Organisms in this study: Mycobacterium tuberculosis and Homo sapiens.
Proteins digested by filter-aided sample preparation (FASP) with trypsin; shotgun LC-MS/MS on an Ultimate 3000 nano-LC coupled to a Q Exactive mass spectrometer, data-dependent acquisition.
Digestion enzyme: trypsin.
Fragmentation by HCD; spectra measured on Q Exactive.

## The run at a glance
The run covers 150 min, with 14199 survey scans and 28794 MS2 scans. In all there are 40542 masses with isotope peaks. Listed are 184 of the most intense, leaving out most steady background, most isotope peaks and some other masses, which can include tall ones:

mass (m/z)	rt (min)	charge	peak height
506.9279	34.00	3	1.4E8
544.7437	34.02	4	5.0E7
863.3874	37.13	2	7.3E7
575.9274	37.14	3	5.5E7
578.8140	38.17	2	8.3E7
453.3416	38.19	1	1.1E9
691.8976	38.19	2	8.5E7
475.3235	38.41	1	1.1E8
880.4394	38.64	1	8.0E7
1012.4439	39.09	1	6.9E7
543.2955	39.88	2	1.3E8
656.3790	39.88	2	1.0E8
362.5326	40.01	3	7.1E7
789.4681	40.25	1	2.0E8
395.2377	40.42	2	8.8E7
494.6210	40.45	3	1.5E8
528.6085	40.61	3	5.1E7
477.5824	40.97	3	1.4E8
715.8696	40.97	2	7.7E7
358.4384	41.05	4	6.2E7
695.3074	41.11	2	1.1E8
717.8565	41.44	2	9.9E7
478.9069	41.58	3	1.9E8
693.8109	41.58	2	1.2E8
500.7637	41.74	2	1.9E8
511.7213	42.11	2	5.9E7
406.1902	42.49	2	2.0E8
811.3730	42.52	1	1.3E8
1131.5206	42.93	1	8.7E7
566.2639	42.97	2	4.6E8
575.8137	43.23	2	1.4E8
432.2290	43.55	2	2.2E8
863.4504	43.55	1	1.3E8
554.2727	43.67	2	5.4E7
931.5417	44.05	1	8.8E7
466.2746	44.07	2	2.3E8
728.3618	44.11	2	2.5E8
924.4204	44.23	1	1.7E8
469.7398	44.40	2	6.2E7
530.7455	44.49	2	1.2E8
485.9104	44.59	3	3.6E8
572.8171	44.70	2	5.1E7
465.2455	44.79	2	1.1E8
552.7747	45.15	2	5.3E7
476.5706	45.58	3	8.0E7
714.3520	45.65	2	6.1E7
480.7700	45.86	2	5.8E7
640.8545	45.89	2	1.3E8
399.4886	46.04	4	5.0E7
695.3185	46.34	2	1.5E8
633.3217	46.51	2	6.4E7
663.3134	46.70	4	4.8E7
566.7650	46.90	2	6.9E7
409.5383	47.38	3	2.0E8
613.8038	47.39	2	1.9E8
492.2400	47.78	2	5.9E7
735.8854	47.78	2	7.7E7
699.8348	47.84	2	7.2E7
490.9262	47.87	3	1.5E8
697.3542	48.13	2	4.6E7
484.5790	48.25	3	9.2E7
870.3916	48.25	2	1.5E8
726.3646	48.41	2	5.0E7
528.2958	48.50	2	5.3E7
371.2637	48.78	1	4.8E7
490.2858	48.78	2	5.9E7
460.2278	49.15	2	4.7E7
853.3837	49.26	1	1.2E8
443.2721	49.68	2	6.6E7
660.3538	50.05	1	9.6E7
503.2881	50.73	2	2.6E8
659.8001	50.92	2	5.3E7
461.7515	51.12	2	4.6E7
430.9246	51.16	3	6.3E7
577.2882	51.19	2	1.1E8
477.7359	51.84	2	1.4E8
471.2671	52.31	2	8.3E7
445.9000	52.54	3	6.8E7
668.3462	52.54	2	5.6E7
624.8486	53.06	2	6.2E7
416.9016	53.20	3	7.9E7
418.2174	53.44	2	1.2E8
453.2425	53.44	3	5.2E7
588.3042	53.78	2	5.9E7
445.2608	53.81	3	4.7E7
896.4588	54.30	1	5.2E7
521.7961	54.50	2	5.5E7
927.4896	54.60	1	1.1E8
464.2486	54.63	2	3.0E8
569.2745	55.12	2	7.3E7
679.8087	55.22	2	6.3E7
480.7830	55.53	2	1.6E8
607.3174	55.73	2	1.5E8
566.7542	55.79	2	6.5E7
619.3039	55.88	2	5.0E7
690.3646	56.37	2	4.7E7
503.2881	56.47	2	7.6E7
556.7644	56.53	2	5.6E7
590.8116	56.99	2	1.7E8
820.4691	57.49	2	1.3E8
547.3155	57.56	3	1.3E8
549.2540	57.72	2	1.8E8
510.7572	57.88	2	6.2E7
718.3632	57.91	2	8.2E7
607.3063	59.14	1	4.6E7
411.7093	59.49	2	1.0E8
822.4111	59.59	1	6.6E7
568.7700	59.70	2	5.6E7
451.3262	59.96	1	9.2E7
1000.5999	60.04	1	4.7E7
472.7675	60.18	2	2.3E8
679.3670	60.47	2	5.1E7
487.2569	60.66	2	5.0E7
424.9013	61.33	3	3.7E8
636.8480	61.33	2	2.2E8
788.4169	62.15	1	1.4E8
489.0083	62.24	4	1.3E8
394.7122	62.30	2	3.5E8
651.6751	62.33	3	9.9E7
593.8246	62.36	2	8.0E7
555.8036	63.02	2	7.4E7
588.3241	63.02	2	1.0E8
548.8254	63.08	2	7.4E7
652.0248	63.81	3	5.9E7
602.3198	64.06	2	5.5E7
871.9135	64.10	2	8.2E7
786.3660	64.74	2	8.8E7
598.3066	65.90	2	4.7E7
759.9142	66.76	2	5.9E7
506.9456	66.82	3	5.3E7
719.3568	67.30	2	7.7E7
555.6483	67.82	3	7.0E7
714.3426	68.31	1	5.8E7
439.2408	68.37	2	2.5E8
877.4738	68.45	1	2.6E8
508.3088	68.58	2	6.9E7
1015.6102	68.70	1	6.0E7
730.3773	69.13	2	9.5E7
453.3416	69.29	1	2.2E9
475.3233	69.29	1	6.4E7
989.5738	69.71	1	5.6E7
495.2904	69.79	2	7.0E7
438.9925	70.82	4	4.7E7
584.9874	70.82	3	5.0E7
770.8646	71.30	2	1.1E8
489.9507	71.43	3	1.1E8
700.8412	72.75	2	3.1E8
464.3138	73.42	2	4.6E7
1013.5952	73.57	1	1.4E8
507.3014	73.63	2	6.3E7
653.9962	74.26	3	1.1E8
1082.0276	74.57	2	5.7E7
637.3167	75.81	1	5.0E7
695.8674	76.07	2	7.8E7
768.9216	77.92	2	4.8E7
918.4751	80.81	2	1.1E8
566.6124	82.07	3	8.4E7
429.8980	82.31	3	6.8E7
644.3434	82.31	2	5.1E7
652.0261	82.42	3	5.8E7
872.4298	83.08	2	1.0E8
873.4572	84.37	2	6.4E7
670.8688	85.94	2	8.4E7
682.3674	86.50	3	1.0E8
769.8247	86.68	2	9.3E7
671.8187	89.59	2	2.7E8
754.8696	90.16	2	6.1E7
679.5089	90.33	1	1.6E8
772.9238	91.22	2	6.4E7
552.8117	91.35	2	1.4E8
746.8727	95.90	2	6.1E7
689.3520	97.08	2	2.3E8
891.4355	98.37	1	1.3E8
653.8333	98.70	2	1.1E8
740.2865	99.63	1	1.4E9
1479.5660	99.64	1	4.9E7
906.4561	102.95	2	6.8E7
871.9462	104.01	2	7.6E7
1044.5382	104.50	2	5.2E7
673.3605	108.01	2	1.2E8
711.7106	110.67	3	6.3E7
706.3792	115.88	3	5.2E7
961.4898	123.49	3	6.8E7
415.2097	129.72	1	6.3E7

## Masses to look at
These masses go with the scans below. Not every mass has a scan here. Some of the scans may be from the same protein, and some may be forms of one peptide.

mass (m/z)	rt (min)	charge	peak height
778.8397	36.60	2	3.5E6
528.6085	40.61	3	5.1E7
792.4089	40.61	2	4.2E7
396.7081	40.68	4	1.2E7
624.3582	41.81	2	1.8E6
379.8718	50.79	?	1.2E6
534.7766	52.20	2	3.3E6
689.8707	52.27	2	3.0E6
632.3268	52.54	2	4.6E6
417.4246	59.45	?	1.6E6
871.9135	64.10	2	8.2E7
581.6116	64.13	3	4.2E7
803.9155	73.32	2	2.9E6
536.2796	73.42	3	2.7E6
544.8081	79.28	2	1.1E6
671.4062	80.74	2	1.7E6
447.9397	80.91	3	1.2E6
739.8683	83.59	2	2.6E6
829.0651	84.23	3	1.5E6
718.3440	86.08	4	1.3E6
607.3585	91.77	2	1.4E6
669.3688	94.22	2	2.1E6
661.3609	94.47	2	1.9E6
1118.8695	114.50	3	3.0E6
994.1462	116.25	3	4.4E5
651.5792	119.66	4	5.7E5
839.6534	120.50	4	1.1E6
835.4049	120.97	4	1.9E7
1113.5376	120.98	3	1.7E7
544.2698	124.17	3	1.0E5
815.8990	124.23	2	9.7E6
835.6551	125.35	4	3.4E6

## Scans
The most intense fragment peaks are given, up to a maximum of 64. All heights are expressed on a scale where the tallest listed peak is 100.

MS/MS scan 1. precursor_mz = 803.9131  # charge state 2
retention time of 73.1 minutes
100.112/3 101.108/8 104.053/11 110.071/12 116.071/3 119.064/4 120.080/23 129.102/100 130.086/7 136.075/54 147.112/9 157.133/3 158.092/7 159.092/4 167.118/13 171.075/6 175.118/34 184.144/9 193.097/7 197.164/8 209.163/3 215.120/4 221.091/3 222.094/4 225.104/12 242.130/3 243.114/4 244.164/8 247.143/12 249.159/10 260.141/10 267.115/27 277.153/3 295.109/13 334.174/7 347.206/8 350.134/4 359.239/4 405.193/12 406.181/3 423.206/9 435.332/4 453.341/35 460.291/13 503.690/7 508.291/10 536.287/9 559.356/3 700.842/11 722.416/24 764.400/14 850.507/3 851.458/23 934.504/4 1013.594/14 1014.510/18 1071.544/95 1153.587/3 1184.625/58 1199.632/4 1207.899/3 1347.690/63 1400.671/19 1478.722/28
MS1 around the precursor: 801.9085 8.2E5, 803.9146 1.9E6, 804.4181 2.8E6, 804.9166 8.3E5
Top candidate: KMYLGYEYVTAIR
How sure: high, 99%
Competing matches: none found
Source protein: Serotransferrin (TF, P02787)
Assignments:
101.108	a1+
104.053	imm(M)
136.075	imm(Y)
158.092	y1-NH3+
175.118	y1+
193.097	GY-CO internal
221.091	GY internal
242.130	b2-H2O+
243.114	b2-NH3+
249.159	YL-CO internal
260.141	b2+
267.115	MY-CO internal
277.153	YL internal
295.109	MY internal
334.174	YLG internal
350.134	GYE internal
359.239	y3+
405.193	b3-H2O+
406.181	b3-NH3+
423.206	b3+
460.291	y4+
508.291	a4+
536.287	b4+
559.356	y5+
722.416	y6+
851.458	y7+
1014.510	y8+
1071.544	y9+
1184.625	y10+
1347.690	y11+
1478.722	y12+

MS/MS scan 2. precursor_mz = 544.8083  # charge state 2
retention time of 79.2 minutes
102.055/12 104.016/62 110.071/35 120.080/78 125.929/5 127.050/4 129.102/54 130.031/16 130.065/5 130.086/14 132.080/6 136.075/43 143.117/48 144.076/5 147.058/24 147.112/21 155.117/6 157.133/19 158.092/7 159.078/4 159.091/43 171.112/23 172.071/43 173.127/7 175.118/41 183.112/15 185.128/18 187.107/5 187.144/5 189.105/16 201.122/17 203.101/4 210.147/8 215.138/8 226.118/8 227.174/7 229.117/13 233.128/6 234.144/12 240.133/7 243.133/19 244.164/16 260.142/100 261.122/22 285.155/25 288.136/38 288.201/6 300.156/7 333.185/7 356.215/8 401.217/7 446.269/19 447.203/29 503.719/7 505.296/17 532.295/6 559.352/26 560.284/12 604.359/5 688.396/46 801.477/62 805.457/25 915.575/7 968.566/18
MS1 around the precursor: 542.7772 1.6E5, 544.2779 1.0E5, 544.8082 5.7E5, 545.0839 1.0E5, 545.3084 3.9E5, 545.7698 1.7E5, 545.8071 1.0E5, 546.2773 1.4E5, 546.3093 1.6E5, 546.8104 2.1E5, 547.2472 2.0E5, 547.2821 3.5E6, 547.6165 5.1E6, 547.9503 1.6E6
Top candidate: ACLIEILASR
How sure: fairly high, 95%
Competing matches: none found
Source protein: Annexin A11 (ANXA11, P50995)
Assignments:
102.055	imm(E)
147.058	a2+
158.092	y1-NH3+
175.118	y1+
260.142	a3+
288.136	b3+
333.185	y3+
356.215	LIE internal
401.217	b4+
446.269	y4+
559.352	y5+
688.396	y6+
801.477	y7+

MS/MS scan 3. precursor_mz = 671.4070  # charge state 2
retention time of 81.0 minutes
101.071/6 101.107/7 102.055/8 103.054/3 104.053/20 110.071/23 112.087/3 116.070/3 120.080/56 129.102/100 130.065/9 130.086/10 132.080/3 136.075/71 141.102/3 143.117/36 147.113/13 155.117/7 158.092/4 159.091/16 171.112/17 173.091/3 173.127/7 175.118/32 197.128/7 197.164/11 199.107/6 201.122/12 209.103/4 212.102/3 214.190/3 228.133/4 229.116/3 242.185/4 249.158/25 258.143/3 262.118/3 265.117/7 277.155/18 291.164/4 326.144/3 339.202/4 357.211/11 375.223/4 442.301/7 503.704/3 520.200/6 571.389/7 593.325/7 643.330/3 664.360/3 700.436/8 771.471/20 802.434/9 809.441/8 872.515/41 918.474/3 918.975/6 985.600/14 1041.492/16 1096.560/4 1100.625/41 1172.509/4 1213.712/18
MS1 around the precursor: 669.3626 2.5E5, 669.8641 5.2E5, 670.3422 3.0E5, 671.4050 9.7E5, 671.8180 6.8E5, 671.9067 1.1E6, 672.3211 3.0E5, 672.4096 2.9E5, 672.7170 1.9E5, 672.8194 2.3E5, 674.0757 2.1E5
Top candidate: KLDITAEILAVR
How sure: high, 99%
Competing matches: none found
Source protein: BPI fold-containing family A member 1 (BPIFA1, Q9NP55)
Assignments:
101.107	a1+
102.055	imm(E)
112.087	imm(R-NH3)
158.092	y1-NH3+
175.118	y1+
214.190	a2+
242.185	b2+
339.202	b3-H2O+
357.211	b3+
571.389	y5+
700.436	y6+
771.471	y7+
872.515	y8+
985.600	y9+
1100.625	y10+
1213.712	y11+

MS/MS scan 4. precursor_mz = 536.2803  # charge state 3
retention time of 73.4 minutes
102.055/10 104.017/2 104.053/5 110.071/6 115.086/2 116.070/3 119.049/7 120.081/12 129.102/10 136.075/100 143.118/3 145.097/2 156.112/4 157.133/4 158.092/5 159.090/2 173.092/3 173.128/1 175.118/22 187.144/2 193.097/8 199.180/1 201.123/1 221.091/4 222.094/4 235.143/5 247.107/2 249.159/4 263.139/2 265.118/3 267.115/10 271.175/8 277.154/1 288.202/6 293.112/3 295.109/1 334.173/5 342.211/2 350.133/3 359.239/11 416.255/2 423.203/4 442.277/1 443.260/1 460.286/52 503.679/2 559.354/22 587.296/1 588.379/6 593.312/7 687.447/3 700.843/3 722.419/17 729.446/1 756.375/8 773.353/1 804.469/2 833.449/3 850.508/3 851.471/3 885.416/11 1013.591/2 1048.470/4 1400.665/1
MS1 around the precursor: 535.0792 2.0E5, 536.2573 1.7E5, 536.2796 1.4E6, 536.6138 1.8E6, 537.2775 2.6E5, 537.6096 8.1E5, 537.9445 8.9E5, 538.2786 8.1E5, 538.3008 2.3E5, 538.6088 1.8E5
The same neutral mass as scan 1, at another charge and at about the same time. Recurring here: scan 1's b3+, y1+, y3+, y4+, y5+ and y6+.
Top candidate: KMYLGYEYVTAIR
How sure: high, 99%
Competing matches: none found
Source protein: Serotransferrin (TF, P02787)
Assignments:
102.055	imm(E)
104.053	imm(M)
136.075	imm(Y)
145.097	TA-CO internal
158.092	y1-NH3+
173.092	TA internal
173.128	VT-CO internal
175.118	y1+
193.097	GY-CO internal
201.123	VT internal
221.091	GY internal
235.143	YV-CO internal
249.159	YL-CO internal
263.139	YV internal
265.118	YE-CO internal
267.115	MY-CO internal
271.175	y2-NH3+
277.154	YL internal
288.202	y2+
293.112	YE internal
295.109	MY internal
334.173	YLG internal
342.211	y3-NH3+
350.133	GYE internal
359.239	y3+
423.203	b3+
442.277	y4-H2O+
443.260	y4-NH3+
460.286	y4+
559.354	y5+
593.312	b5+
722.419	y6+
756.375	b6+
833.449	y7-H2O+
885.416	b7+
1048.470	b8+

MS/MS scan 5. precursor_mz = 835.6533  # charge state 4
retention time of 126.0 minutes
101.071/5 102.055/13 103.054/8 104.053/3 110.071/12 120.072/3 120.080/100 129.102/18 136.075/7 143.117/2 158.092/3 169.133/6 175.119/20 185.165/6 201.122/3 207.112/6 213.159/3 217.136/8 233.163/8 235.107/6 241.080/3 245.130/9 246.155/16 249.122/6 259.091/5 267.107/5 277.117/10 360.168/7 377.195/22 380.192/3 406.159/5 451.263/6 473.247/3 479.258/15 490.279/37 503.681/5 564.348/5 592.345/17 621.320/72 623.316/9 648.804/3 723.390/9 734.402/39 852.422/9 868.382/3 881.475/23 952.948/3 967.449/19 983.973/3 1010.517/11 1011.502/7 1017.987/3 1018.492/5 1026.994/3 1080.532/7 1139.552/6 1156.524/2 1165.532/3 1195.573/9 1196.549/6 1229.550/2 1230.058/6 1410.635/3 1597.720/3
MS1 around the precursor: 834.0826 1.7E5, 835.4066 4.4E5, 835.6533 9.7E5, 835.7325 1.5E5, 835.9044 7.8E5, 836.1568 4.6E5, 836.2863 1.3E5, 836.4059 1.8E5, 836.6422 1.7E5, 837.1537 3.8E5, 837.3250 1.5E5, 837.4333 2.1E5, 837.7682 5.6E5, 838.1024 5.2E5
Top candidate: VIEHIMEDLDTN[Deamidated]ADKQLSFEEFIMLMAR
How sure: low, 50%
Competing matches: VIEHIMEDLDTNADKQ[Deamidated]LSFEEFIMLMAR (very low, 25%); VIEHIMEDLDTNADKQLSFEEFIMLMAR selected as M+1 (very low, 15%)
Source protein: Protein S100-A9 (S100A9, P06702)
Assignments under the best match:
101.071	imm(Q)
102.055	imm(E)
104.053	imm(M)
110.071	imm(H)
120.080	imm(F)
158.092	y1-NH3+
175.119	y1+
185.165	a2+
201.122	LS internal
207.112	SF-CO internal
213.159	b2+
217.136	IM-CO internal
235.107	SF internal
241.080	EE-H2O internal
245.130	IM internal
246.155	y2+
249.122	FE-CO internal
259.091	EE internal
267.107	EH internal
277.117	FE internal
360.168	y3-NH3+
377.195	y3+
380.192	IEH internal
406.159	FEE internal
451.263	a4+
473.247	y4-NH3+
479.258	b4+
490.279	y4+
564.348	a5+
592.345	b5+
621.320	y5+
648.804	b11++
723.390	b6+
734.402	y6+
852.422	b7+
881.475	y7+
967.449	b8+
983.973	b17++
1010.517	y8+
1018.492	b18-H2O++
1080.532	b9+
1139.552	y9+
1156.524	b20-H2O++
1165.532	b20++
1195.573	b10+
1230.058	b21++
1597.720	b14+

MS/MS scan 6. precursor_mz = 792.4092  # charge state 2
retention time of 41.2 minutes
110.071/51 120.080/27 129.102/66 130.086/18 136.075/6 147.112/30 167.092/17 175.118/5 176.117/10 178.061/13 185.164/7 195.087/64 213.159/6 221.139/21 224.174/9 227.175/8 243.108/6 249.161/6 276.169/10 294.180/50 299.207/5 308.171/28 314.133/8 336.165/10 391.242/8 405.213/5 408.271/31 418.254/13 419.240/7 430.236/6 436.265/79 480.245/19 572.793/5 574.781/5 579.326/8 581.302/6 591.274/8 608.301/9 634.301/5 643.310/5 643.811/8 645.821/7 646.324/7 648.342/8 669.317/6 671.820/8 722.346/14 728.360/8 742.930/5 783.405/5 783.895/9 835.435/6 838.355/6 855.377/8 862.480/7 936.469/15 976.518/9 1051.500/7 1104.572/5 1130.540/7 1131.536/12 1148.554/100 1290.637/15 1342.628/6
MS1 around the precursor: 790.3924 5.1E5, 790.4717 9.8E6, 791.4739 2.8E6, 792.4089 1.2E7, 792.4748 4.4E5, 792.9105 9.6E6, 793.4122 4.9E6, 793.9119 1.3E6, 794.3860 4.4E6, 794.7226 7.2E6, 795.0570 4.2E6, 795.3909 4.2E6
Top candidate: KLGHPDTLNQGEFK
How sure: high, 99%
Competing matches: none found
Source protein: Protein S100-A9 (S100A9, P06702)
Assignments:
110.071	imm(H)
120.080	imm(F)
129.102	y1-H2O+
130.086	y1-NH3+
147.112	y1+
167.092	GH-CO internal
195.087	GH internal
224.174	b2-H2O+
243.108	NQ internal
276.169	y2-H2O+
294.180	y2+
299.207	b3+
308.171	LGH internal
314.133	PDT internal
405.213	y3-H2O+
408.271	a4+
418.254	b4-H2O+
419.240	b4-NH3+
436.265	b4+
480.245	y4+
572.793	b11-NH3++
574.781	y10++
581.302	b11++
591.274	y5-NH3+
608.301	y5+
634.301	y11-H2O++
643.310	y11++
643.811	y11++ 13C
645.821	b12++
646.324	b12++ 13C
648.342	b6+
669.317	PDTLNQ internal
671.820	y12++
722.346	y6+
728.360	y13++
783.405	parent-H2O++
783.895	parent-NH3++
835.435	y7+
862.480	b8+
936.469	y8+
976.518	b9+
1051.500	y9+
1104.572	b10+
1130.540	y10-H2O+
1131.536	y10-NH3+
1148.554	y10+
1290.637	b12+
1342.628	y12+

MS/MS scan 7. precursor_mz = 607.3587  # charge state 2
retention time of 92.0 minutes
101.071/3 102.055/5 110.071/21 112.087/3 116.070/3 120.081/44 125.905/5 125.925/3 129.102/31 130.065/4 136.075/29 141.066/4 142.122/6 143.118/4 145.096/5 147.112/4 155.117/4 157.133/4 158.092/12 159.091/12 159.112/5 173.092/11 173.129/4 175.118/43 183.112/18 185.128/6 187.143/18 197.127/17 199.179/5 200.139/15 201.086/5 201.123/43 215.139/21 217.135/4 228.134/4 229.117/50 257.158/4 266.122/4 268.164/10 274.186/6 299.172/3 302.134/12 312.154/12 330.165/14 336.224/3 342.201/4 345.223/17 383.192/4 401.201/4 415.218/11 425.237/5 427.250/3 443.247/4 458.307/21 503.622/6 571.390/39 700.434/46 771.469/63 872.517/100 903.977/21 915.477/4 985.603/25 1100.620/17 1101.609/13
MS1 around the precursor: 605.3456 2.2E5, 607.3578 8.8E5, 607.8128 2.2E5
Against scan 3, the neutral mass is about 128.10 Da lighter. Recurring here: that scan's y1+, y5+, y6+, y7+, y8+, y9+ and y10+. Moved by the same mass: that scan's b3+ to 229.117 (b2+ here).
Top candidate: LDITAEILAVR
How sure: high, 99%
Competing matches: none found
Source protein: BPI fold-containing family A member 1 (BPIFA1, Q9NP55)
Assignments:
102.055	imm(E)
112.087	imm(R-NH3)
145.096	TA-CO internal
157.133	LA-CO internal
158.092	y1-NH3+
173.092	TA internal
175.118	y1+
185.128	LA internal
187.143	IT-CO internal
197.127	IT-H2O internal
201.086	AE internal
201.123	a2+
215.139	IT internal
229.117	b2+
257.158	y2-NH3+
274.186	y2+
302.134	TAE internal
312.154	DIT-H2O internal
330.165	DIT internal
342.201	b3+
345.223	y3+
401.201	DITA internal
415.218	ITAE internal
425.237	b4-H2O+
427.250	AEIL internal
443.247	b4+
458.307	y4+
571.390	y5+
700.434	y6+
771.469	y7+
872.517	y8+
985.603	y9+
1100.620	y10+

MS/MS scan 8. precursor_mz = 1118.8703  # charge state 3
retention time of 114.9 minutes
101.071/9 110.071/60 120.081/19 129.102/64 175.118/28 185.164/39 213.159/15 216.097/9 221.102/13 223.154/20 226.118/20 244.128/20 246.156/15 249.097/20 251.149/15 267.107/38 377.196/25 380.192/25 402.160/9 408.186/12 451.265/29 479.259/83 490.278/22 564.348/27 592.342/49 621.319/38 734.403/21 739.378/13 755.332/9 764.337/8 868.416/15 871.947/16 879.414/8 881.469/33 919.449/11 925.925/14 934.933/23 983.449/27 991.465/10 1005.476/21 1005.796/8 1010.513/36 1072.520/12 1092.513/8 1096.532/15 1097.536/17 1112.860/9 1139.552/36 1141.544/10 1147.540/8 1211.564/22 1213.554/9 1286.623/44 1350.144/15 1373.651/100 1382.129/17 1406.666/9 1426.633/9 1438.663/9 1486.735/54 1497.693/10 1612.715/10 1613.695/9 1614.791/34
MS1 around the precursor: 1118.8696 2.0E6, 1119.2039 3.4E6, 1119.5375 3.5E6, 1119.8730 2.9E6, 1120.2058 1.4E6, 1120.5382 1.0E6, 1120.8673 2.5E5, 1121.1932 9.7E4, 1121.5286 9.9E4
Top candidate: VIEHIM[Oxidation]EDLDTNADKQLSFEEFIMLMAR
How sure: high, 99%
Competing matches: none found
Source protein: Protein S100-A9 (S100A9, P06702)
Assignments:
101.071	imm(Q)
110.071	imm(H)
120.081	imm(F)
175.118	y1+
185.164	a2+
213.159	b2+
216.097	TN internal
223.154	HI-CO internal
244.128	DK internal
246.156	y2+
249.097	EH-H2O internal
251.149	HI internal
267.107	EH internal
377.196	y3+
380.192	IEH internal
402.160	DTNA internal
451.265	a4+
479.259	b4+
490.278	y4+
564.348	a5+
592.342	b5+
621.319	y5+
734.403	y6+
739.378	b6+
868.416	b7+
871.947	y14++
881.469	y7+
919.449	b8-CH4SO+
925.925	b16-H2O++
934.933	b16++
983.449	b8+
991.465	b17++
1010.513	y8+
1072.520	y18++
1096.532	b9+
1097.536	parent-CH4SO+++
1112.860	parent-H2O+++
1139.552	y9+
1211.564	b10+
1286.623	y10+
1373.651	y11+
1382.129	y23++
1406.666	y24-CH4SO++
1426.633	b12+
1438.663	y24++
1486.735	y12+
1497.693	b13+
1612.715	b14+
1614.791	y13+

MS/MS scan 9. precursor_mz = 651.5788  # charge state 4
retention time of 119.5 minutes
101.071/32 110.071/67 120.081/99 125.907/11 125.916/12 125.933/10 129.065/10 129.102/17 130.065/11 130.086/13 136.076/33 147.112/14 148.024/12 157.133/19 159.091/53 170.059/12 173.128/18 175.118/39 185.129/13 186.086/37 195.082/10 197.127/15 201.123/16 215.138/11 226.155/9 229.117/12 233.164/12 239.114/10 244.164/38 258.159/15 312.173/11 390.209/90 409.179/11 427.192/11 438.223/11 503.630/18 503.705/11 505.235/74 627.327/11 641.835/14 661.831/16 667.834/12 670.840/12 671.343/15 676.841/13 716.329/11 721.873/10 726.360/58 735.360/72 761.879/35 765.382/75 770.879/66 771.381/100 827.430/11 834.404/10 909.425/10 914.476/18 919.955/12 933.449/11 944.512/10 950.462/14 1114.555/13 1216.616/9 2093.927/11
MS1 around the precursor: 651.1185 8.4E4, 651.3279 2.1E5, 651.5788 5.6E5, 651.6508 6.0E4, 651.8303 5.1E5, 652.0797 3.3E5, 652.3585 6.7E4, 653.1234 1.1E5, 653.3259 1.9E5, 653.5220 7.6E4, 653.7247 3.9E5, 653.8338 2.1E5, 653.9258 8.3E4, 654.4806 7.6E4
Top candidate: STHTLDLSRELSEALGQIFDSQR
How sure: fairly high, 90%
Competing matches: none found
Source protein: Galectin-3-binding protein (LGALS3BP, Q08380)
Assignments:
101.071	imm(Q)
110.071	imm(H)
120.081	imm(F)
157.133	AL-CO internal
173.128	LS-CO internal
175.118	y1+
185.129	AL internal
186.086	GQ internal
197.127	TL-H2O internal
201.123	LS internal
215.138	TL internal
229.117	LD internal
239.114	TH internal
390.209	y3+
409.179	b4-H2O+
427.192	b4+
438.223	y7-H2O++
505.235	y4+
627.327	b11++
661.831	b12-H2O++
670.840	b12++
671.343	b12++ 13C
726.360	b13-H2O++
735.360	b13++
761.879	b14-H2O++
765.382	y6+
770.879	b14++
771.381	b14++ 13C
827.430	b15++
919.955	b17++
933.449	y8-NH3+
950.462	y8+

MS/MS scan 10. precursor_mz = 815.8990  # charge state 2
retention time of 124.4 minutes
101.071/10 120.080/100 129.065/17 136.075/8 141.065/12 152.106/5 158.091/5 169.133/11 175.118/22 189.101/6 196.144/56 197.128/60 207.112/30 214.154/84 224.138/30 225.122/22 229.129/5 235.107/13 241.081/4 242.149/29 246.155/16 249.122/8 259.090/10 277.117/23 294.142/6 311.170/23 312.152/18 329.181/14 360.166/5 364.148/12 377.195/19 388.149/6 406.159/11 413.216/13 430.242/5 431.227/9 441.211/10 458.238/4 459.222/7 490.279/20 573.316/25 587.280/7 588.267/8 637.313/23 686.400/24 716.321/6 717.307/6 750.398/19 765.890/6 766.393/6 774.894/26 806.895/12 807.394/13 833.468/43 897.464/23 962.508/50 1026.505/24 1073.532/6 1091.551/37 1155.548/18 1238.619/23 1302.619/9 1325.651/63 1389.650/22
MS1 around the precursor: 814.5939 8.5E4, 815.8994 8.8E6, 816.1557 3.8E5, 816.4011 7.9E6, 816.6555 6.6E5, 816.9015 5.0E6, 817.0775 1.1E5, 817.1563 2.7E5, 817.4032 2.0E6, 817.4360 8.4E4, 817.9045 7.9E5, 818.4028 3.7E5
Relative to scan 8, the neutral mass is about 1723.81 Da lighter. The peaks in common include scan 8's y1+, y2+, y3+ and y4+.
Top candidate: QLSFEEFIM[Oxidation]LMAR
How sure: high, 99%
Competing matches: none found
Source protein: Protein S100-A9 (S100A9, P06702)
Assignments:
101.071	a1+
120.080	imm(F)
158.091	y1-NH3+
175.118	y1+
207.112	SF-CO internal
214.154	a2+
224.138	b2-H2O+
225.122	b2-NH3+
229.129	y2-NH3+
235.107	SF internal
241.081	EE-H2O internal
242.149	b2+
246.155	y2+
249.122	FE-CO internal
259.090	EE internal
277.117	FE internal
311.170	b3-H2O+
312.152	b3-NH3+
329.181	b3+
360.166	y3-NH3+
364.148	SFE internal
377.195	y3+
388.149	FEE-H2O internal
406.159	FEE internal
458.238	b4-H2O+
459.222	b4-NH3+
490.279	y4+
573.316	y5-CH4SO+
587.280	b5-H2O+
588.267	b5-NH3+
637.313	y5+
686.400	y6-CH4SO+
716.321	b6-H2O+
717.307	b6-NH3+
750.398	y6+
806.895	parent-H2O++
807.394	parent-H2O++ 13C
833.468	y7-CH4SO+
897.464	y7+
962.508	y8-CH4SO+
1026.505	y8+
1091.551	y9-CH4SO+
1155.548	y9+
1238.619	y10-CH4SO+
1302.619	y10+
1325.651	y11-CH4SO+
1389.650	y11+

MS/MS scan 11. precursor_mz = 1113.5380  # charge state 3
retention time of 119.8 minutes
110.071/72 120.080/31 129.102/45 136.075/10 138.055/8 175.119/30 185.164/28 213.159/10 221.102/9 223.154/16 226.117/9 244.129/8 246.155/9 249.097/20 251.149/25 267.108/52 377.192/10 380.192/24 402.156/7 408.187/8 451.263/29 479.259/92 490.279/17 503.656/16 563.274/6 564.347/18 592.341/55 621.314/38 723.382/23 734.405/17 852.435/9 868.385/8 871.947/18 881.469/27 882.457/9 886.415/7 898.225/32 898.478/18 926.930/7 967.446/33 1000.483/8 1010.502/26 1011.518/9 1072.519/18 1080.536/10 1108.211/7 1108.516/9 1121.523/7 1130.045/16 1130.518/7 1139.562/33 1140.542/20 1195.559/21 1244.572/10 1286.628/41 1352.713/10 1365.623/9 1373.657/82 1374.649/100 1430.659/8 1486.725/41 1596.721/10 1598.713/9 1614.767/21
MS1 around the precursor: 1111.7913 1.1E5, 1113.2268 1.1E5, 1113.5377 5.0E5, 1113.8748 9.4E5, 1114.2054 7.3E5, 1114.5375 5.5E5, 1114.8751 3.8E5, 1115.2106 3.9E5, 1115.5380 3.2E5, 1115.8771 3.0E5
Compared with scan 8, this peptide measures about 16.00 Da lighter. Shared peaks include scan 8's y8+, y9+, y10+, y11+, y12+, y13+, y14++ and y18++. Moved by the same mass: scan 8's b6+ to 723.382, b7+ to 852.435, b8+ to 967.446, b9+ to 1080.536, b10+ to 1195.559.
Top candidate: VIEHIMEDLDTNADKQLSFEEFIMLMAR
How sure: high, 99%
Competing matches: none found
Source protein: Protein S100-A9 (S100A9, P06702)
Assignments:
110.071	imm(H)
120.080	imm(F)
175.119	y1+
185.164	a2+
213.159	b2+
223.154	HI-CO internal
244.129	DK internal
246.155	y2+
249.097	EH-H2O internal
251.149	HI internal
267.108	EH internal
377.192	y3+
380.192	IEH internal
451.263	a4+
479.259	b4+
490.279	y4+
564.347	a5+
592.341	b5+
621.314	y5+
723.382	b6+
734.405	y6+
852.435	b7+
871.947	y14++
881.469	y7+
926.930	b16++
967.446	b8+
1010.502	y8+
1072.519	y18++
1080.536	b9+
1121.523	y19-NH3++
1130.045	y19++
1139.562	y9+
1195.559	b10+
1286.628	y10+
1365.623	y23-NH3++
1373.657	y11+
1374.649	y11+ 13C
1430.659	y24++
1486.725	y12+
1596.721	b14+
1614.767	y13+

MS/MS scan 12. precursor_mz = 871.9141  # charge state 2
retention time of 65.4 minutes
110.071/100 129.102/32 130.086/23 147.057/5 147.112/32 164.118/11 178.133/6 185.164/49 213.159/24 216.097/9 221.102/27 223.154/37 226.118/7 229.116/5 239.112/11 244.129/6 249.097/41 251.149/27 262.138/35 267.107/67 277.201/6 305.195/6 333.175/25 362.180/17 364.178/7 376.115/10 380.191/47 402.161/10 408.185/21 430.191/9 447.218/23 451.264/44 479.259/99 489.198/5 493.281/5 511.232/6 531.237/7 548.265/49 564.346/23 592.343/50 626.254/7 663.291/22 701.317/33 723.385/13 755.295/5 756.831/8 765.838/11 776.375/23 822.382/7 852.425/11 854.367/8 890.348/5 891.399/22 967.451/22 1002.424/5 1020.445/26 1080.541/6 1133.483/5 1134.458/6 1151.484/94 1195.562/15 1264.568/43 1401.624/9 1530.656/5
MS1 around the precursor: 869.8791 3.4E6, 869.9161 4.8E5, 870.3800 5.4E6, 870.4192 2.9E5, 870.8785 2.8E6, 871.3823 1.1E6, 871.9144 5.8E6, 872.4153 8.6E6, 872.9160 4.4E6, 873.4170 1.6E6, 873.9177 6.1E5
Compared with scan 11, the neutral mass is about 1595.78 Da lighter. Shared peaks include that scan's b2+, b4+, b5+, b6+, b7+, b8+, b9+ and b10+.
Top candidate: VIEHIMEDLDTNADK
How sure: high, 99%
Competing matches: none found
Source protein: Protein S100-A9 (S100A9, P06702)
Assignments:
110.071	imm(H)
129.102	y1-H2O+
130.086	y1-NH3+
147.112	y1+
185.164	a2+
213.159	b2+
216.097	TN internal
223.154	HI-CO internal
229.116	DL internal
239.112	EH-CO internal
244.129	y2-H2O+
249.097	EH-H2O internal
251.149	HI internal
262.138	y2+
267.107	EH internal
333.175	y3+
362.180	IEH-H2O internal
376.115	MED internal
380.191	IEH internal
402.161	DTNA internal
430.191	y4-NH3+
447.218	y4+
451.264	a4+
479.259	b4+
489.198	IMED internal
511.232	EHIM internal
531.237	y5-NH3+
548.265	y5+
564.346	a5+
592.343	b5+
663.291	y6+
701.317	y12++
723.385	b6+
756.831	y13-H2O++
765.838	y13++
776.375	y7+
822.382	y14++
852.425	b7+
891.399	y8+
967.451	b8+
1002.424	y9-H2O+
1020.445	y9+
1080.541	b9+
1133.483	y10-H2O+
1134.458	y10-NH3+
1151.484	y10+
1195.562	b10+
1264.568	y11+
1401.624	y12+
1530.656	y13+

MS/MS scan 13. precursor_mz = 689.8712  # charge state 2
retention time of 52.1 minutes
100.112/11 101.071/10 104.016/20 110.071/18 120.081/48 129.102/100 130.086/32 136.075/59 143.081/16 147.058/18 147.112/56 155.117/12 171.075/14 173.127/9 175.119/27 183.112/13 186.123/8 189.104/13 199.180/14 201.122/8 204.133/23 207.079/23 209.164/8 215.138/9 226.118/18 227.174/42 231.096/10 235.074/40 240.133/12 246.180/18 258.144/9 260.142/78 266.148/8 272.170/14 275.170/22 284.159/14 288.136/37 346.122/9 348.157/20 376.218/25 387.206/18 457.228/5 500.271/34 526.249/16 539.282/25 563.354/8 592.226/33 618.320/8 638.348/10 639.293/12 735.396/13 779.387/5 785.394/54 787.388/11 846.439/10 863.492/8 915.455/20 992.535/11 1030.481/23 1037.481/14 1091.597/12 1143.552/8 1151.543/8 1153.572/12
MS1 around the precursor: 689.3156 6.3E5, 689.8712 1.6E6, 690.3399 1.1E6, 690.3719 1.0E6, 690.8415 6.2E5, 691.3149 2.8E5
Top candidate: C[Propionamide]LVEKGDVAFVK
How sure: medium, 70%
Competing matches: none found
Source protein: Serotransferrin (TF, P02787), if the peptide is right
Assignments:
120.081	imm(F)
129.102	y1-H2O+
130.086	y1-NH3+
147.058	a1+
147.112	y1+
246.180	y2+
260.142	a2+
288.136	b2+
376.218	y3-NH3+
387.206	b3+
563.354	y5+
735.396	y7+
863.492	y8+
915.455	b8+
992.535	y9+
1091.597	y10+

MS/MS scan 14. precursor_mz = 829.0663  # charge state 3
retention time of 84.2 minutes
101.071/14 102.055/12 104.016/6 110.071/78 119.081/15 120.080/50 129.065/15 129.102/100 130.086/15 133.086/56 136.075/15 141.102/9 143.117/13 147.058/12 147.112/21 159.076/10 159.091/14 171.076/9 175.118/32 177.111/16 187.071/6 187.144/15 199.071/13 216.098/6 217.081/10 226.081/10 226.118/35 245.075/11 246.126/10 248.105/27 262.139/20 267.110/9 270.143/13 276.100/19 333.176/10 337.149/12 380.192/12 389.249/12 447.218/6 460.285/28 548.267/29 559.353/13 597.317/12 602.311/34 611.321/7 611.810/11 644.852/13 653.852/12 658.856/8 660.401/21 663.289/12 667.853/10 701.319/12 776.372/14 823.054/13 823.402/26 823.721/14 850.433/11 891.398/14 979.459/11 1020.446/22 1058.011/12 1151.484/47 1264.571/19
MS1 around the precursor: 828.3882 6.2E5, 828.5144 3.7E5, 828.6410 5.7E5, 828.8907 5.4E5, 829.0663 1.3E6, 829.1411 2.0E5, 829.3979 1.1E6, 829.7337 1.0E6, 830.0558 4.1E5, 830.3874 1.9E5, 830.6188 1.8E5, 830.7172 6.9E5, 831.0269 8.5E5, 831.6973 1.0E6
Against scan 12, this peptide measures about 742.36 Da heavier. Recurring here: that scan's y5+, y6+, y7+, y8+, y9+, y10+, y11+ and y12++.
Top candidate: ENKNEKVIEHIMEDLDTNADK
How sure: high, 99%
Competing matches: none found
Source protein: Protein S100-A9 (S100A9, P06702)
Assignments:
102.055	a1+
110.071	imm(H)
129.102	y1-H2O+
130.086	y1-NH3+
147.112	y1+
216.098	a2+
226.081	b2-H2O+
262.139	y2+
333.176	y3+
380.192	IEH internal
447.218	y4+
548.267	y5+
602.311	b10-H2O++
611.321	b10++
658.856	b11-H2O++
663.289	y6+
667.853	b11++
701.319	y12++
776.372	y7+
823.054	parent-H2O+++
891.398	y8+
1020.446	y9+
1151.484	y10+
1264.571	y11+

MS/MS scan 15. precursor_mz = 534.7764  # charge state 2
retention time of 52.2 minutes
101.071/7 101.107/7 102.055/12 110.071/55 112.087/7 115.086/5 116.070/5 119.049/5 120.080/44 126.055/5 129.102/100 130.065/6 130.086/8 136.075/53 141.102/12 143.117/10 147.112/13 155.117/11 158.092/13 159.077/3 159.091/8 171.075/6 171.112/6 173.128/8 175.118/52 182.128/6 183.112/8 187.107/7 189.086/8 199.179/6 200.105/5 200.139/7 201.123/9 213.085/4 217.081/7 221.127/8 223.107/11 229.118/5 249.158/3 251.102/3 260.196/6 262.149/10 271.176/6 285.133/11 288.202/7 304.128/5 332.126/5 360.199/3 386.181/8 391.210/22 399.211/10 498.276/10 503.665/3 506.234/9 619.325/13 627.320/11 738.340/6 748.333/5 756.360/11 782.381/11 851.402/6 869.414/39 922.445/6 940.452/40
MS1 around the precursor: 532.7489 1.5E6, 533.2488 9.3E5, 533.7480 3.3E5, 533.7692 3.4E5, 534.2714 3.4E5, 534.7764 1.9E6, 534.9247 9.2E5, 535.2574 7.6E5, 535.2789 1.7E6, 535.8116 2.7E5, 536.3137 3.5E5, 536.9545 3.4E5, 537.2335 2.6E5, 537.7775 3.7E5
Top candidate: KASYLDCIR
How sure: high, 99%
Competing matches: none found
Source protein: Serotransferrin (TF, P02787)
Assignments:
101.107	a1+
112.087	imm(R-NH3)
136.075	imm(Y)
158.092	y1-NH3+
175.118	y1+
182.128	b2-H2O+
183.112	b2-NH3+
200.139	b2+
271.176	y2-NH3+
288.202	y2+
332.126	LDC internal
391.210	y3+
506.234	y4+
619.325	y5+
782.381	y6+
851.402	y7-H2O+
869.414	y7+
922.445	y8-H2O+
940.452	y8+
Apparently also in the isolation window: TFHFNTVEEVHSR [z=3] - y2+ 262.149, b3+ 386.181, y3+ 399.211, y4+ 498.276, y5+ 627.320, y6+ 756.360

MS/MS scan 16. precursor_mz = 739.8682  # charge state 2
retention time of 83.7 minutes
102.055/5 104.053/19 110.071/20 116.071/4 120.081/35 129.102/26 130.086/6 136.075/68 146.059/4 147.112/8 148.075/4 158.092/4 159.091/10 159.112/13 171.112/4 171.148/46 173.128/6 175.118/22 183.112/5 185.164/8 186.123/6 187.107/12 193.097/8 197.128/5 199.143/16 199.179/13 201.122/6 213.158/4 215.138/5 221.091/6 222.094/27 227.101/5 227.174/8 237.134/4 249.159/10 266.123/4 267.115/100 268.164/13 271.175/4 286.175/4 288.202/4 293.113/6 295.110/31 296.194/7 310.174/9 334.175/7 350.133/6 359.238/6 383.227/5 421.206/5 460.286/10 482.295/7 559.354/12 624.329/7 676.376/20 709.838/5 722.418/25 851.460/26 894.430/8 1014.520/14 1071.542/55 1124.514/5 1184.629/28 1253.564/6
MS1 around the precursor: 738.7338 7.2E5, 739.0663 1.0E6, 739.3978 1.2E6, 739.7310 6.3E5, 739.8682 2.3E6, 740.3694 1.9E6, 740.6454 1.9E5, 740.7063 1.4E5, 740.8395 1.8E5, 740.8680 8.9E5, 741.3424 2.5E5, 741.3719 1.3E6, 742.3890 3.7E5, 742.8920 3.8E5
Compared with scan 1, the neutral mass is about 128.09 Da lighter. Recurring here: scan 1's y3+, y4+, y5+, y6+, y7+, y8+, y9+ and y10+. Shifted by that mass: scan 1's b3+ to 295.110 (b2+ here).
Top candidate: MYLGYEYVTAIR
How sure: high, 99%
Competing matches: none found
Source protein: Serotransferrin (TF, P02787)
Assignments:
102.055	imm(E)
104.053	imm(M)
136.075	imm(Y)
158.092	y1-NH3+
171.112	LG internal
173.128	VT-CO internal
175.118	y1+
183.112	VT-H2O internal
193.097	GY-CO internal
201.122	VT internal
221.091	GY internal
267.115	a2+
268.164	TAI-H2O internal
271.175	y2-NH3+
286.175	TAI internal
288.202	y2+
293.113	YE internal
295.110	b2+
334.175	YLG internal
350.133	GYE internal
359.238	y3+
460.286	y4+
559.354	y5+
722.418	y6+
851.460	y7+
1014.520	y8+
1071.542	y9+
1184.629	y10+

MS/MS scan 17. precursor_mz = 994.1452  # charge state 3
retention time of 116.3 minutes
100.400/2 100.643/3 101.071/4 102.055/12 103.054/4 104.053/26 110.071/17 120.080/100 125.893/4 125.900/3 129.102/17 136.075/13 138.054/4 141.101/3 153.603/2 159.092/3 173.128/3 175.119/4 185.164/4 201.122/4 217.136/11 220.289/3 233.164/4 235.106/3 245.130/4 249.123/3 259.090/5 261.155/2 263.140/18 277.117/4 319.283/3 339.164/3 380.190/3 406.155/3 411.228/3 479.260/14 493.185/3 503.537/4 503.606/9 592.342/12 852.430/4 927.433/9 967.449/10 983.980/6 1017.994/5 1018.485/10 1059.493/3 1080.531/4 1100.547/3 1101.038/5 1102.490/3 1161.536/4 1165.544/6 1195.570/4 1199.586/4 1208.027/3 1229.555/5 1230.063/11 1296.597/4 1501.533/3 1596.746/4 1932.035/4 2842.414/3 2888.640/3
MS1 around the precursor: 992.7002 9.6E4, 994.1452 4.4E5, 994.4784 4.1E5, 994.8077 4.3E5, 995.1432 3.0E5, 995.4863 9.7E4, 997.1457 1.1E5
Against scan 11, the neutral mass is about 358.18 Da lighter. Recurring here: scan 11's b4+, b5+, b7+, b8+, b9+, b10+ and b14+. Shifted by that mass: that scan's y5+ to 263.140 (y2+ here).
Top candidate: VIEHIMEDLDTNADKQLSFEEFIML
How sure: fairly high, 90%
Competing matches: none found
Source protein: Protein S100-A9 (S100A9, P06702)
Assignments:
101.071	imm(Q)
102.055	imm(E)
104.053	imm(M)
110.071	imm(H)
120.080	imm(F)
173.128	LS-CO internal
185.164	a2+
201.122	LS internal
235.106	SF internal
245.130	y2-H2O+
249.123	FE-CO internal
259.090	EE internal
263.140	y2+
277.117	FE internal
380.190	IEH internal
406.155	FEE internal
479.260	b4+
592.342	b5+
852.430	b7+
967.449	b8+
1017.994	b18-H2O++
1018.485	b18-NH3++
1080.531	b9+
1100.547	b19++
1195.570	b10+
1229.555	b21++
1230.063	b21++ 13C
1296.597	b11+
1596.746	b14+

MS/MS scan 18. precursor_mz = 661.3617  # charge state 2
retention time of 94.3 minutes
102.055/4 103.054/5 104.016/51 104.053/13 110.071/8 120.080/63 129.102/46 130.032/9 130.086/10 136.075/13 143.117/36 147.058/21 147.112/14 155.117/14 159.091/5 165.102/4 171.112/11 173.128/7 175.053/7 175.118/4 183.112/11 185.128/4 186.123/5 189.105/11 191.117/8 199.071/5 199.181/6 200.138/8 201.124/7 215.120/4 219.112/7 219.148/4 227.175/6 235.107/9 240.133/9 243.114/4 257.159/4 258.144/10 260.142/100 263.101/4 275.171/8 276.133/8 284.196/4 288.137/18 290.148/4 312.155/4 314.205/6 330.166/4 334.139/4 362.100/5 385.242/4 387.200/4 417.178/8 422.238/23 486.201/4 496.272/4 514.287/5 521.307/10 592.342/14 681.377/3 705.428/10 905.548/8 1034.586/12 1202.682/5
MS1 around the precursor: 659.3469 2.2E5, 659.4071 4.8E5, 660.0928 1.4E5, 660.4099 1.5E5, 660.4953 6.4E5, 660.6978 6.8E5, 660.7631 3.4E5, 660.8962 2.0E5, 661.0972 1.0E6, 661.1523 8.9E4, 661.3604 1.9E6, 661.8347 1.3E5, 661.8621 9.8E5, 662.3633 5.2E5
Top candidate: C[Propionamide]IESLIAVFQK
How sure: medium, 75%
Competing matches: none found
Source protein: Protein S100-A11 (S100A11, P31949), if the peptide is right
Assignments:
102.055	imm(E)
120.080	imm(F)
129.102	y1-H2O+
130.086	y1-NH3+
143.117	AV-CO internal
147.058	a1+
147.112	y1+
171.112	AV internal
173.128	SL-CO internal
183.112	SL-H2O internal
185.128	IA internal
199.181	LI-CO internal
201.124	SL internal
227.175	LI internal
257.159	y2-H2O+
258.144	y2-NH3+
260.142	a2+
275.171	y2+
276.133	FQ internal
284.196	IAV internal
288.137	b2+
312.155	IES-H2O internal
314.205	SLI internal
330.166	IES internal
385.242	SLIA internal
417.178	b3+
422.238	y3+
486.201	b4-H2O+
521.307	y4+
592.342	y5+
705.428	y6+
905.548	y8+
1034.586	y9+

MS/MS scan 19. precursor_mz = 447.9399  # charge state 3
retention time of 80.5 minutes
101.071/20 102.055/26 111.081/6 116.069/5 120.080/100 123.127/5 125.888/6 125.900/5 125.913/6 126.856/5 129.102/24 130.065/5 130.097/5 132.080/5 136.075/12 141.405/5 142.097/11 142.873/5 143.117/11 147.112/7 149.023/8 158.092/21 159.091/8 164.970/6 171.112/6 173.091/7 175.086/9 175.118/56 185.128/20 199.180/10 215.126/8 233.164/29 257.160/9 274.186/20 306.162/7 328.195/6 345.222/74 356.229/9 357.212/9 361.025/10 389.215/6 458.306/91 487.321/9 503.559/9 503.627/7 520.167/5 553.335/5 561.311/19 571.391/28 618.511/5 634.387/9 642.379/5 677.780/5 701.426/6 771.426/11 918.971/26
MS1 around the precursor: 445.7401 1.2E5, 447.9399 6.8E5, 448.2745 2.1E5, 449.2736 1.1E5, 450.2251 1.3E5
The same neutral mass as scan 3, in a different charge state and at about the same time. Recurring here: that scan's b3+, y1+ and y5+.
Top candidate: KLDITAEILAVR
How sure: high, 99%
Competing matches: none found
Source protein: BPI fold-containing family A member 1 (BPIFA1, Q9NP55)
Assignments:
102.055	imm(E)
158.092	y1-NH3+
175.118	y1+
257.160	y2-NH3+
274.186	y2+
328.195	y3-NH3+
345.222	y3+
357.212	b3+
458.306	y4+
553.335	b5-H2O+
571.391	y5+
642.379	b6+
771.426	b7+

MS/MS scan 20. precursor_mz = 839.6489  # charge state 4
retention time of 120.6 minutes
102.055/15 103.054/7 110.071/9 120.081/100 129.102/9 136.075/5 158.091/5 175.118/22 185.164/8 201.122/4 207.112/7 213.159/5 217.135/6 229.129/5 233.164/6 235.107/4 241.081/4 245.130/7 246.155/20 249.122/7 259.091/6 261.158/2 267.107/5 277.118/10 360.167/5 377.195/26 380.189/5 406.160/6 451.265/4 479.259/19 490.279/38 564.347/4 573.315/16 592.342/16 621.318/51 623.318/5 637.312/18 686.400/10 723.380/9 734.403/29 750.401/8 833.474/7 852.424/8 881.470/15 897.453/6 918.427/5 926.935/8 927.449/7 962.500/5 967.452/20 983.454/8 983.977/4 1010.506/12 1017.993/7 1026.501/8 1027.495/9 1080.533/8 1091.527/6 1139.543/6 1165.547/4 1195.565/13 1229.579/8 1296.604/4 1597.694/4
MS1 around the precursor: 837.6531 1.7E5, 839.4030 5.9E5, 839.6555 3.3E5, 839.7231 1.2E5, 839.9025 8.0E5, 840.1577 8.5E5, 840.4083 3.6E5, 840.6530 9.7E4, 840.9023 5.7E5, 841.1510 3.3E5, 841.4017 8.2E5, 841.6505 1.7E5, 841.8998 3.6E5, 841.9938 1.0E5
Relative to scan 8, this peptide measures about 0.98 Da heavier. The peaks in common include that scan's b2+, b4+, b5+, y1+, y2+, y3+ and y4+.
Top candidate: VIEHIMEDLDTN[Deamidated]ADKQLSFEEFIM[Oxidation]LMAR
How sure: low, 55%
Competing matches: VIEHIMEDLDTNADKQ[Deamidated]LSFEEFIM[Oxidation]LMAR (very low, 20%)
Localization is not certain.
Source protein: Protein S100-A9 (S100A9, P06702), if the peptide is right
Assignments under the best match:
102.055	imm(E)
110.071	imm(H)
120.081	imm(F)
158.091	y1-NH3+
175.118	y1+
185.164	a2+
201.122	LS internal
207.112	SF-CO internal
213.159	b2+
217.135	IM-CO internal
229.129	y2-NH3+
233.164	FI-CO internal
235.107	SF internal
241.081	EE-H2O internal
245.130	IM internal
246.155	y2+
249.122	FE-CO internal
259.091	EE internal
261.158	FI internal
267.107	EH internal
277.118	FE internal
360.167	y3-NH3+
377.195	y3+
380.189	IEH internal
406.160	FEE internal
451.265	a4+
479.259	b4+
490.279	y4+
564.347	a5+
573.315	y5-CH4SO+
592.342	b5+
637.312	y5+
686.400	y6-CH4SO+
723.380	b6+
750.401	y6+
852.424	b7+
897.453	y7+
918.427	b16-H2O++
967.452	b8+
983.977	b17++
1026.501	y8+
1027.495	b18++
1080.533	b9+
1165.547	b20++
1195.565	b10+
1296.604	b11+
1597.694	b14+

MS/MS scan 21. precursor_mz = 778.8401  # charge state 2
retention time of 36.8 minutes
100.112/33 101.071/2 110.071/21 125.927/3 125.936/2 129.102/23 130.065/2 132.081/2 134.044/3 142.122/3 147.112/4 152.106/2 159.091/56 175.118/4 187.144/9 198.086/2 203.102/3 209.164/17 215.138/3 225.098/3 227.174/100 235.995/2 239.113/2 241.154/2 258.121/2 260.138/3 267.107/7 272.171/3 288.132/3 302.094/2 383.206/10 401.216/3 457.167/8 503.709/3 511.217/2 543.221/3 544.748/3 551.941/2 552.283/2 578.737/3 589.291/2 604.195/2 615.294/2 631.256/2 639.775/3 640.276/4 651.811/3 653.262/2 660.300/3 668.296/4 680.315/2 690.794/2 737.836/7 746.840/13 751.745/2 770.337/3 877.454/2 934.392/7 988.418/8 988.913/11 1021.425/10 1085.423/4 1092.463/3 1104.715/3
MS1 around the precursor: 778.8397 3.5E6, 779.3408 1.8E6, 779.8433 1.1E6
Top candidate: LTWASHEKM[Oxidation]HEGD
How sure: low, 55%
Competing matches: none found
Source protein: Protein S100-A9 (S100A9, P06702), if the peptide is right
Assignments:
110.071	imm(H)
134.044	y1+
159.091	imm(W)
187.144	a2+
215.138	b2+
302.094	y3-H2O+
383.206	b3-H2O+
401.216	b3+
457.167	y4+
511.217	y9-CH4SO++
543.221	y9++
578.737	y10++
604.195	y5+
668.296	y6-CH4SO+
746.840	parent-CH4SO++
770.337	parent-NH3++
934.392	y8-CH4SO+
1021.425	y9-CH4SO+
1085.423	y9+
1092.463	y10-CH4SO+

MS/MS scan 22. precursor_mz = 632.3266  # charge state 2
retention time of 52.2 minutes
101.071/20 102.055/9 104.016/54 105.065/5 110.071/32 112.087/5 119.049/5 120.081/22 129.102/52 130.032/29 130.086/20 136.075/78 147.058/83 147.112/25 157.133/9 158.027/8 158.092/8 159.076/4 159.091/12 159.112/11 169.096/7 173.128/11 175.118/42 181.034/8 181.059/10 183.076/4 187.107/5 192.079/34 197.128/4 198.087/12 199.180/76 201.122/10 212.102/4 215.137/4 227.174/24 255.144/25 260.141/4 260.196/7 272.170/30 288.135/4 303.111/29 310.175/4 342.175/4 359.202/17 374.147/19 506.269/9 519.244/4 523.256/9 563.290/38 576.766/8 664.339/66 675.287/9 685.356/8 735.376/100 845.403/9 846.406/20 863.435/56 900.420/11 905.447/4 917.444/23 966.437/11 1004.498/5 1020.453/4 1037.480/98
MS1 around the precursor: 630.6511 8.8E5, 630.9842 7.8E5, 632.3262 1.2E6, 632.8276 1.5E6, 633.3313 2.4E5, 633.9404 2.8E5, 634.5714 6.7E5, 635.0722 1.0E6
Top candidate: LIC[Propionamide]QATGFSPR
How sure: fairly high, 90%
Competing matches: none found
Source protein: Immunoglobulin heavy constant mu (IGHM, P01871) (or a close relative)
Assignments:
101.071	imm(Q)
112.087	imm(R-NH3)
120.081	imm(F)
158.092	y1-NH3+
159.076	TG internal
175.118	y1+
199.180	a2+
227.174	b2+
255.144	y2-NH3+
260.141	IC[Propionamide]-CO internal
272.170	y2+
288.135	IC[Propionamide] internal
303.111	C[Propionamide]Q internal
342.175	y3-NH3+
359.202	y3+
374.147	C[Propionamide]QA internal
506.269	y4+
519.244	y9++
563.290	y5+
664.339	y6+
735.376	y7+
846.406	y8-NH3+
863.435	y8+
905.447	b8+
1020.453	y9-NH3+
1037.480	y9+

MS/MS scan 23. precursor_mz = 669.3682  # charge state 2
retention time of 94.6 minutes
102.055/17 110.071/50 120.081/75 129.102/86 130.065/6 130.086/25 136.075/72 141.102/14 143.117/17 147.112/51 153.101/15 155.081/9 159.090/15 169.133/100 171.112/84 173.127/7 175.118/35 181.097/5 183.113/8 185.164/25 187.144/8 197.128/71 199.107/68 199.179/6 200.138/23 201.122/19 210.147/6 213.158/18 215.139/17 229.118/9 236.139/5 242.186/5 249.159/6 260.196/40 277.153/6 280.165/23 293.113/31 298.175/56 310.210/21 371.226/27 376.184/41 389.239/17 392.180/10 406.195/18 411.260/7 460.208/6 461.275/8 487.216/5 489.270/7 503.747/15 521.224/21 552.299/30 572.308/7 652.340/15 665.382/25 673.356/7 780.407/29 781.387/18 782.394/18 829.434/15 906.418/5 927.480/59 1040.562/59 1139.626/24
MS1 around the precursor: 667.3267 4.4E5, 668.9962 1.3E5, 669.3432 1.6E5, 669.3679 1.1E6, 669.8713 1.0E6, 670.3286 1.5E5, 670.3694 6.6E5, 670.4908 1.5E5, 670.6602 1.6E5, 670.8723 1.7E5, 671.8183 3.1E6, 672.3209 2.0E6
Top candidate: TPVLFDIYEIK
How sure: high, 99%
Competing matches: none found
Source protein: Annexin A11 (ANXA11, P50995)
Assignments:
102.055	imm(E)
120.081	imm(F)
129.102	y1-H2O+
130.086	y1-NH3+
136.075	imm(Y)
147.112	y1+
169.133	PV-CO internal
171.112	a2+
181.097	b2-H2O+
185.164	VL-CO internal
197.128	PV internal
199.107	b2+
201.122	DI-CO internal
213.158	VL internal
229.118	DI internal
242.186	y2-H2O+
249.159	IY-CO internal
260.196	y2+
277.153	IY internal
280.165	b3-H2O+
293.113	YE internal
298.175	b3+
310.210	PVL internal
371.226	y3-H2O+
376.184	LFD internal
389.239	y3+
392.180	DIY internal
406.195	IYE internal
411.260	b4+
489.270	LFDI internal
521.224	DIYE internal
552.299	y4+
572.308	PVLFD internal
665.382	y5+
673.356	b6+
780.407	y6+
927.480	y7+
1040.562	y8+
1139.626	y9+

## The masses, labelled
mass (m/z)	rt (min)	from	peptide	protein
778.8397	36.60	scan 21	LTWASHEKM[Oxidation]HEGD (uncertain)	S100A9, if the peptide is right
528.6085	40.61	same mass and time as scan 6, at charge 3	KLGHPDTLNQGEFK	S100A9
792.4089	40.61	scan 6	KLGHPDTLNQGEFK	S100A9
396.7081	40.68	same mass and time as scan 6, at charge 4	KLGHPDTLNQGEFK	S100A9
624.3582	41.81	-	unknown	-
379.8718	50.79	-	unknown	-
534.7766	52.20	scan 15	KASYLDCIR	TF
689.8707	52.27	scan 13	C[Propionamide]LVEKGDVAFVK (uncertain)	TF, if the peptide is right
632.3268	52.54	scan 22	LIC[Propionamide]QATGFSPR	IGHM (or a close relative)
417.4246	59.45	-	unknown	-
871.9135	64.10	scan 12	VIEHIMEDLDTNADK	S100A9
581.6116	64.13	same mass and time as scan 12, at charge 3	VIEHIMEDLDTNADK	S100A9
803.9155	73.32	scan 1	KMYLGYEYVTAIR	TF
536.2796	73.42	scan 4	KMYLGYEYVTAIR	TF
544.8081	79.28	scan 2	ACLIEILASR	ANXA11
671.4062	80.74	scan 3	KLDITAEILAVR	BPIFA1
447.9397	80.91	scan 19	KLDITAEILAVR	BPIFA1
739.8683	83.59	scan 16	MYLGYEYVTAIR	TF
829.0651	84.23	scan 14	ENKNEKVIEHIMEDLDTNADK	S100A9
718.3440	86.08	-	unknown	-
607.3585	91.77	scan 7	LDITAEILAVR	BPIFA1
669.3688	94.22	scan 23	TPVLFDIYEIK	ANXA11
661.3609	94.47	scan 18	C[Propionamide]IESLIAVFQK (uncertain)	S100A11, if the peptide is right
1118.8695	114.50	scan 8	VIEHIM[Oxidation]EDLDTNADKQLSFEEFIMLMAR	S100A9
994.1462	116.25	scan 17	VIEHIMEDLDTNADKQLSFEEFIML	S100A9
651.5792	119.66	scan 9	STHTLDLSRELSEALGQIFDSQR	LGALS3BP
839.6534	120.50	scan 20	VIEHIMEDLDTN[Deamidated]ADKQLSFEEFIM[Oxidation]LMAR (uncertain)	S100A9, if the peptide is right
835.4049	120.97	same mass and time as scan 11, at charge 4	VIEHIMEDLDTNADKQLSFEEFIMLMAR	S100A9
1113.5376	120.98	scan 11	VIEHIMEDLDTNADKQLSFEEFIMLMAR	S100A9
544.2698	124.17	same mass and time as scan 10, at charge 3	QLSFEEFIM[Oxidation]LMAR	S100A9
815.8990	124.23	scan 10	QLSFEEFIM[Oxidation]LMAR	S100A9
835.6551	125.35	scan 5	VIEHIMEDLDTN[Deamidated]ADKQLSFEEFIMLMAR (modification uncertain)	S100A9

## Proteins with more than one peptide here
- Scans 1, 4, 15 and 16: 3 peptides of Serotransferrin (TF, P02787). These scans cover residues 61-69 and 331-343 of its 698 residues. Scan 13 may belong here too.
- Scans 2 and 23: 2 peptides of Annexin A11 (ANXA11, P50995). These scans cover residues 272-282 and 293-302 of its 505 residues.
- Scans 3, 7 and 19: 2 peptides of BPI fold-containing family A member 1 (BPIFA1, Q9NP55). These scans cover residues 156-167 of its 256 residues.
- Scans 5, 6, 8, 10, 11, 12, 14 and 17: 6 peptides of Protein S100-A9 (S100A9, P06702). These scans cover residues 25-38 and 52-85 of its 114 residues. Scans 20 and 21 may belong here too.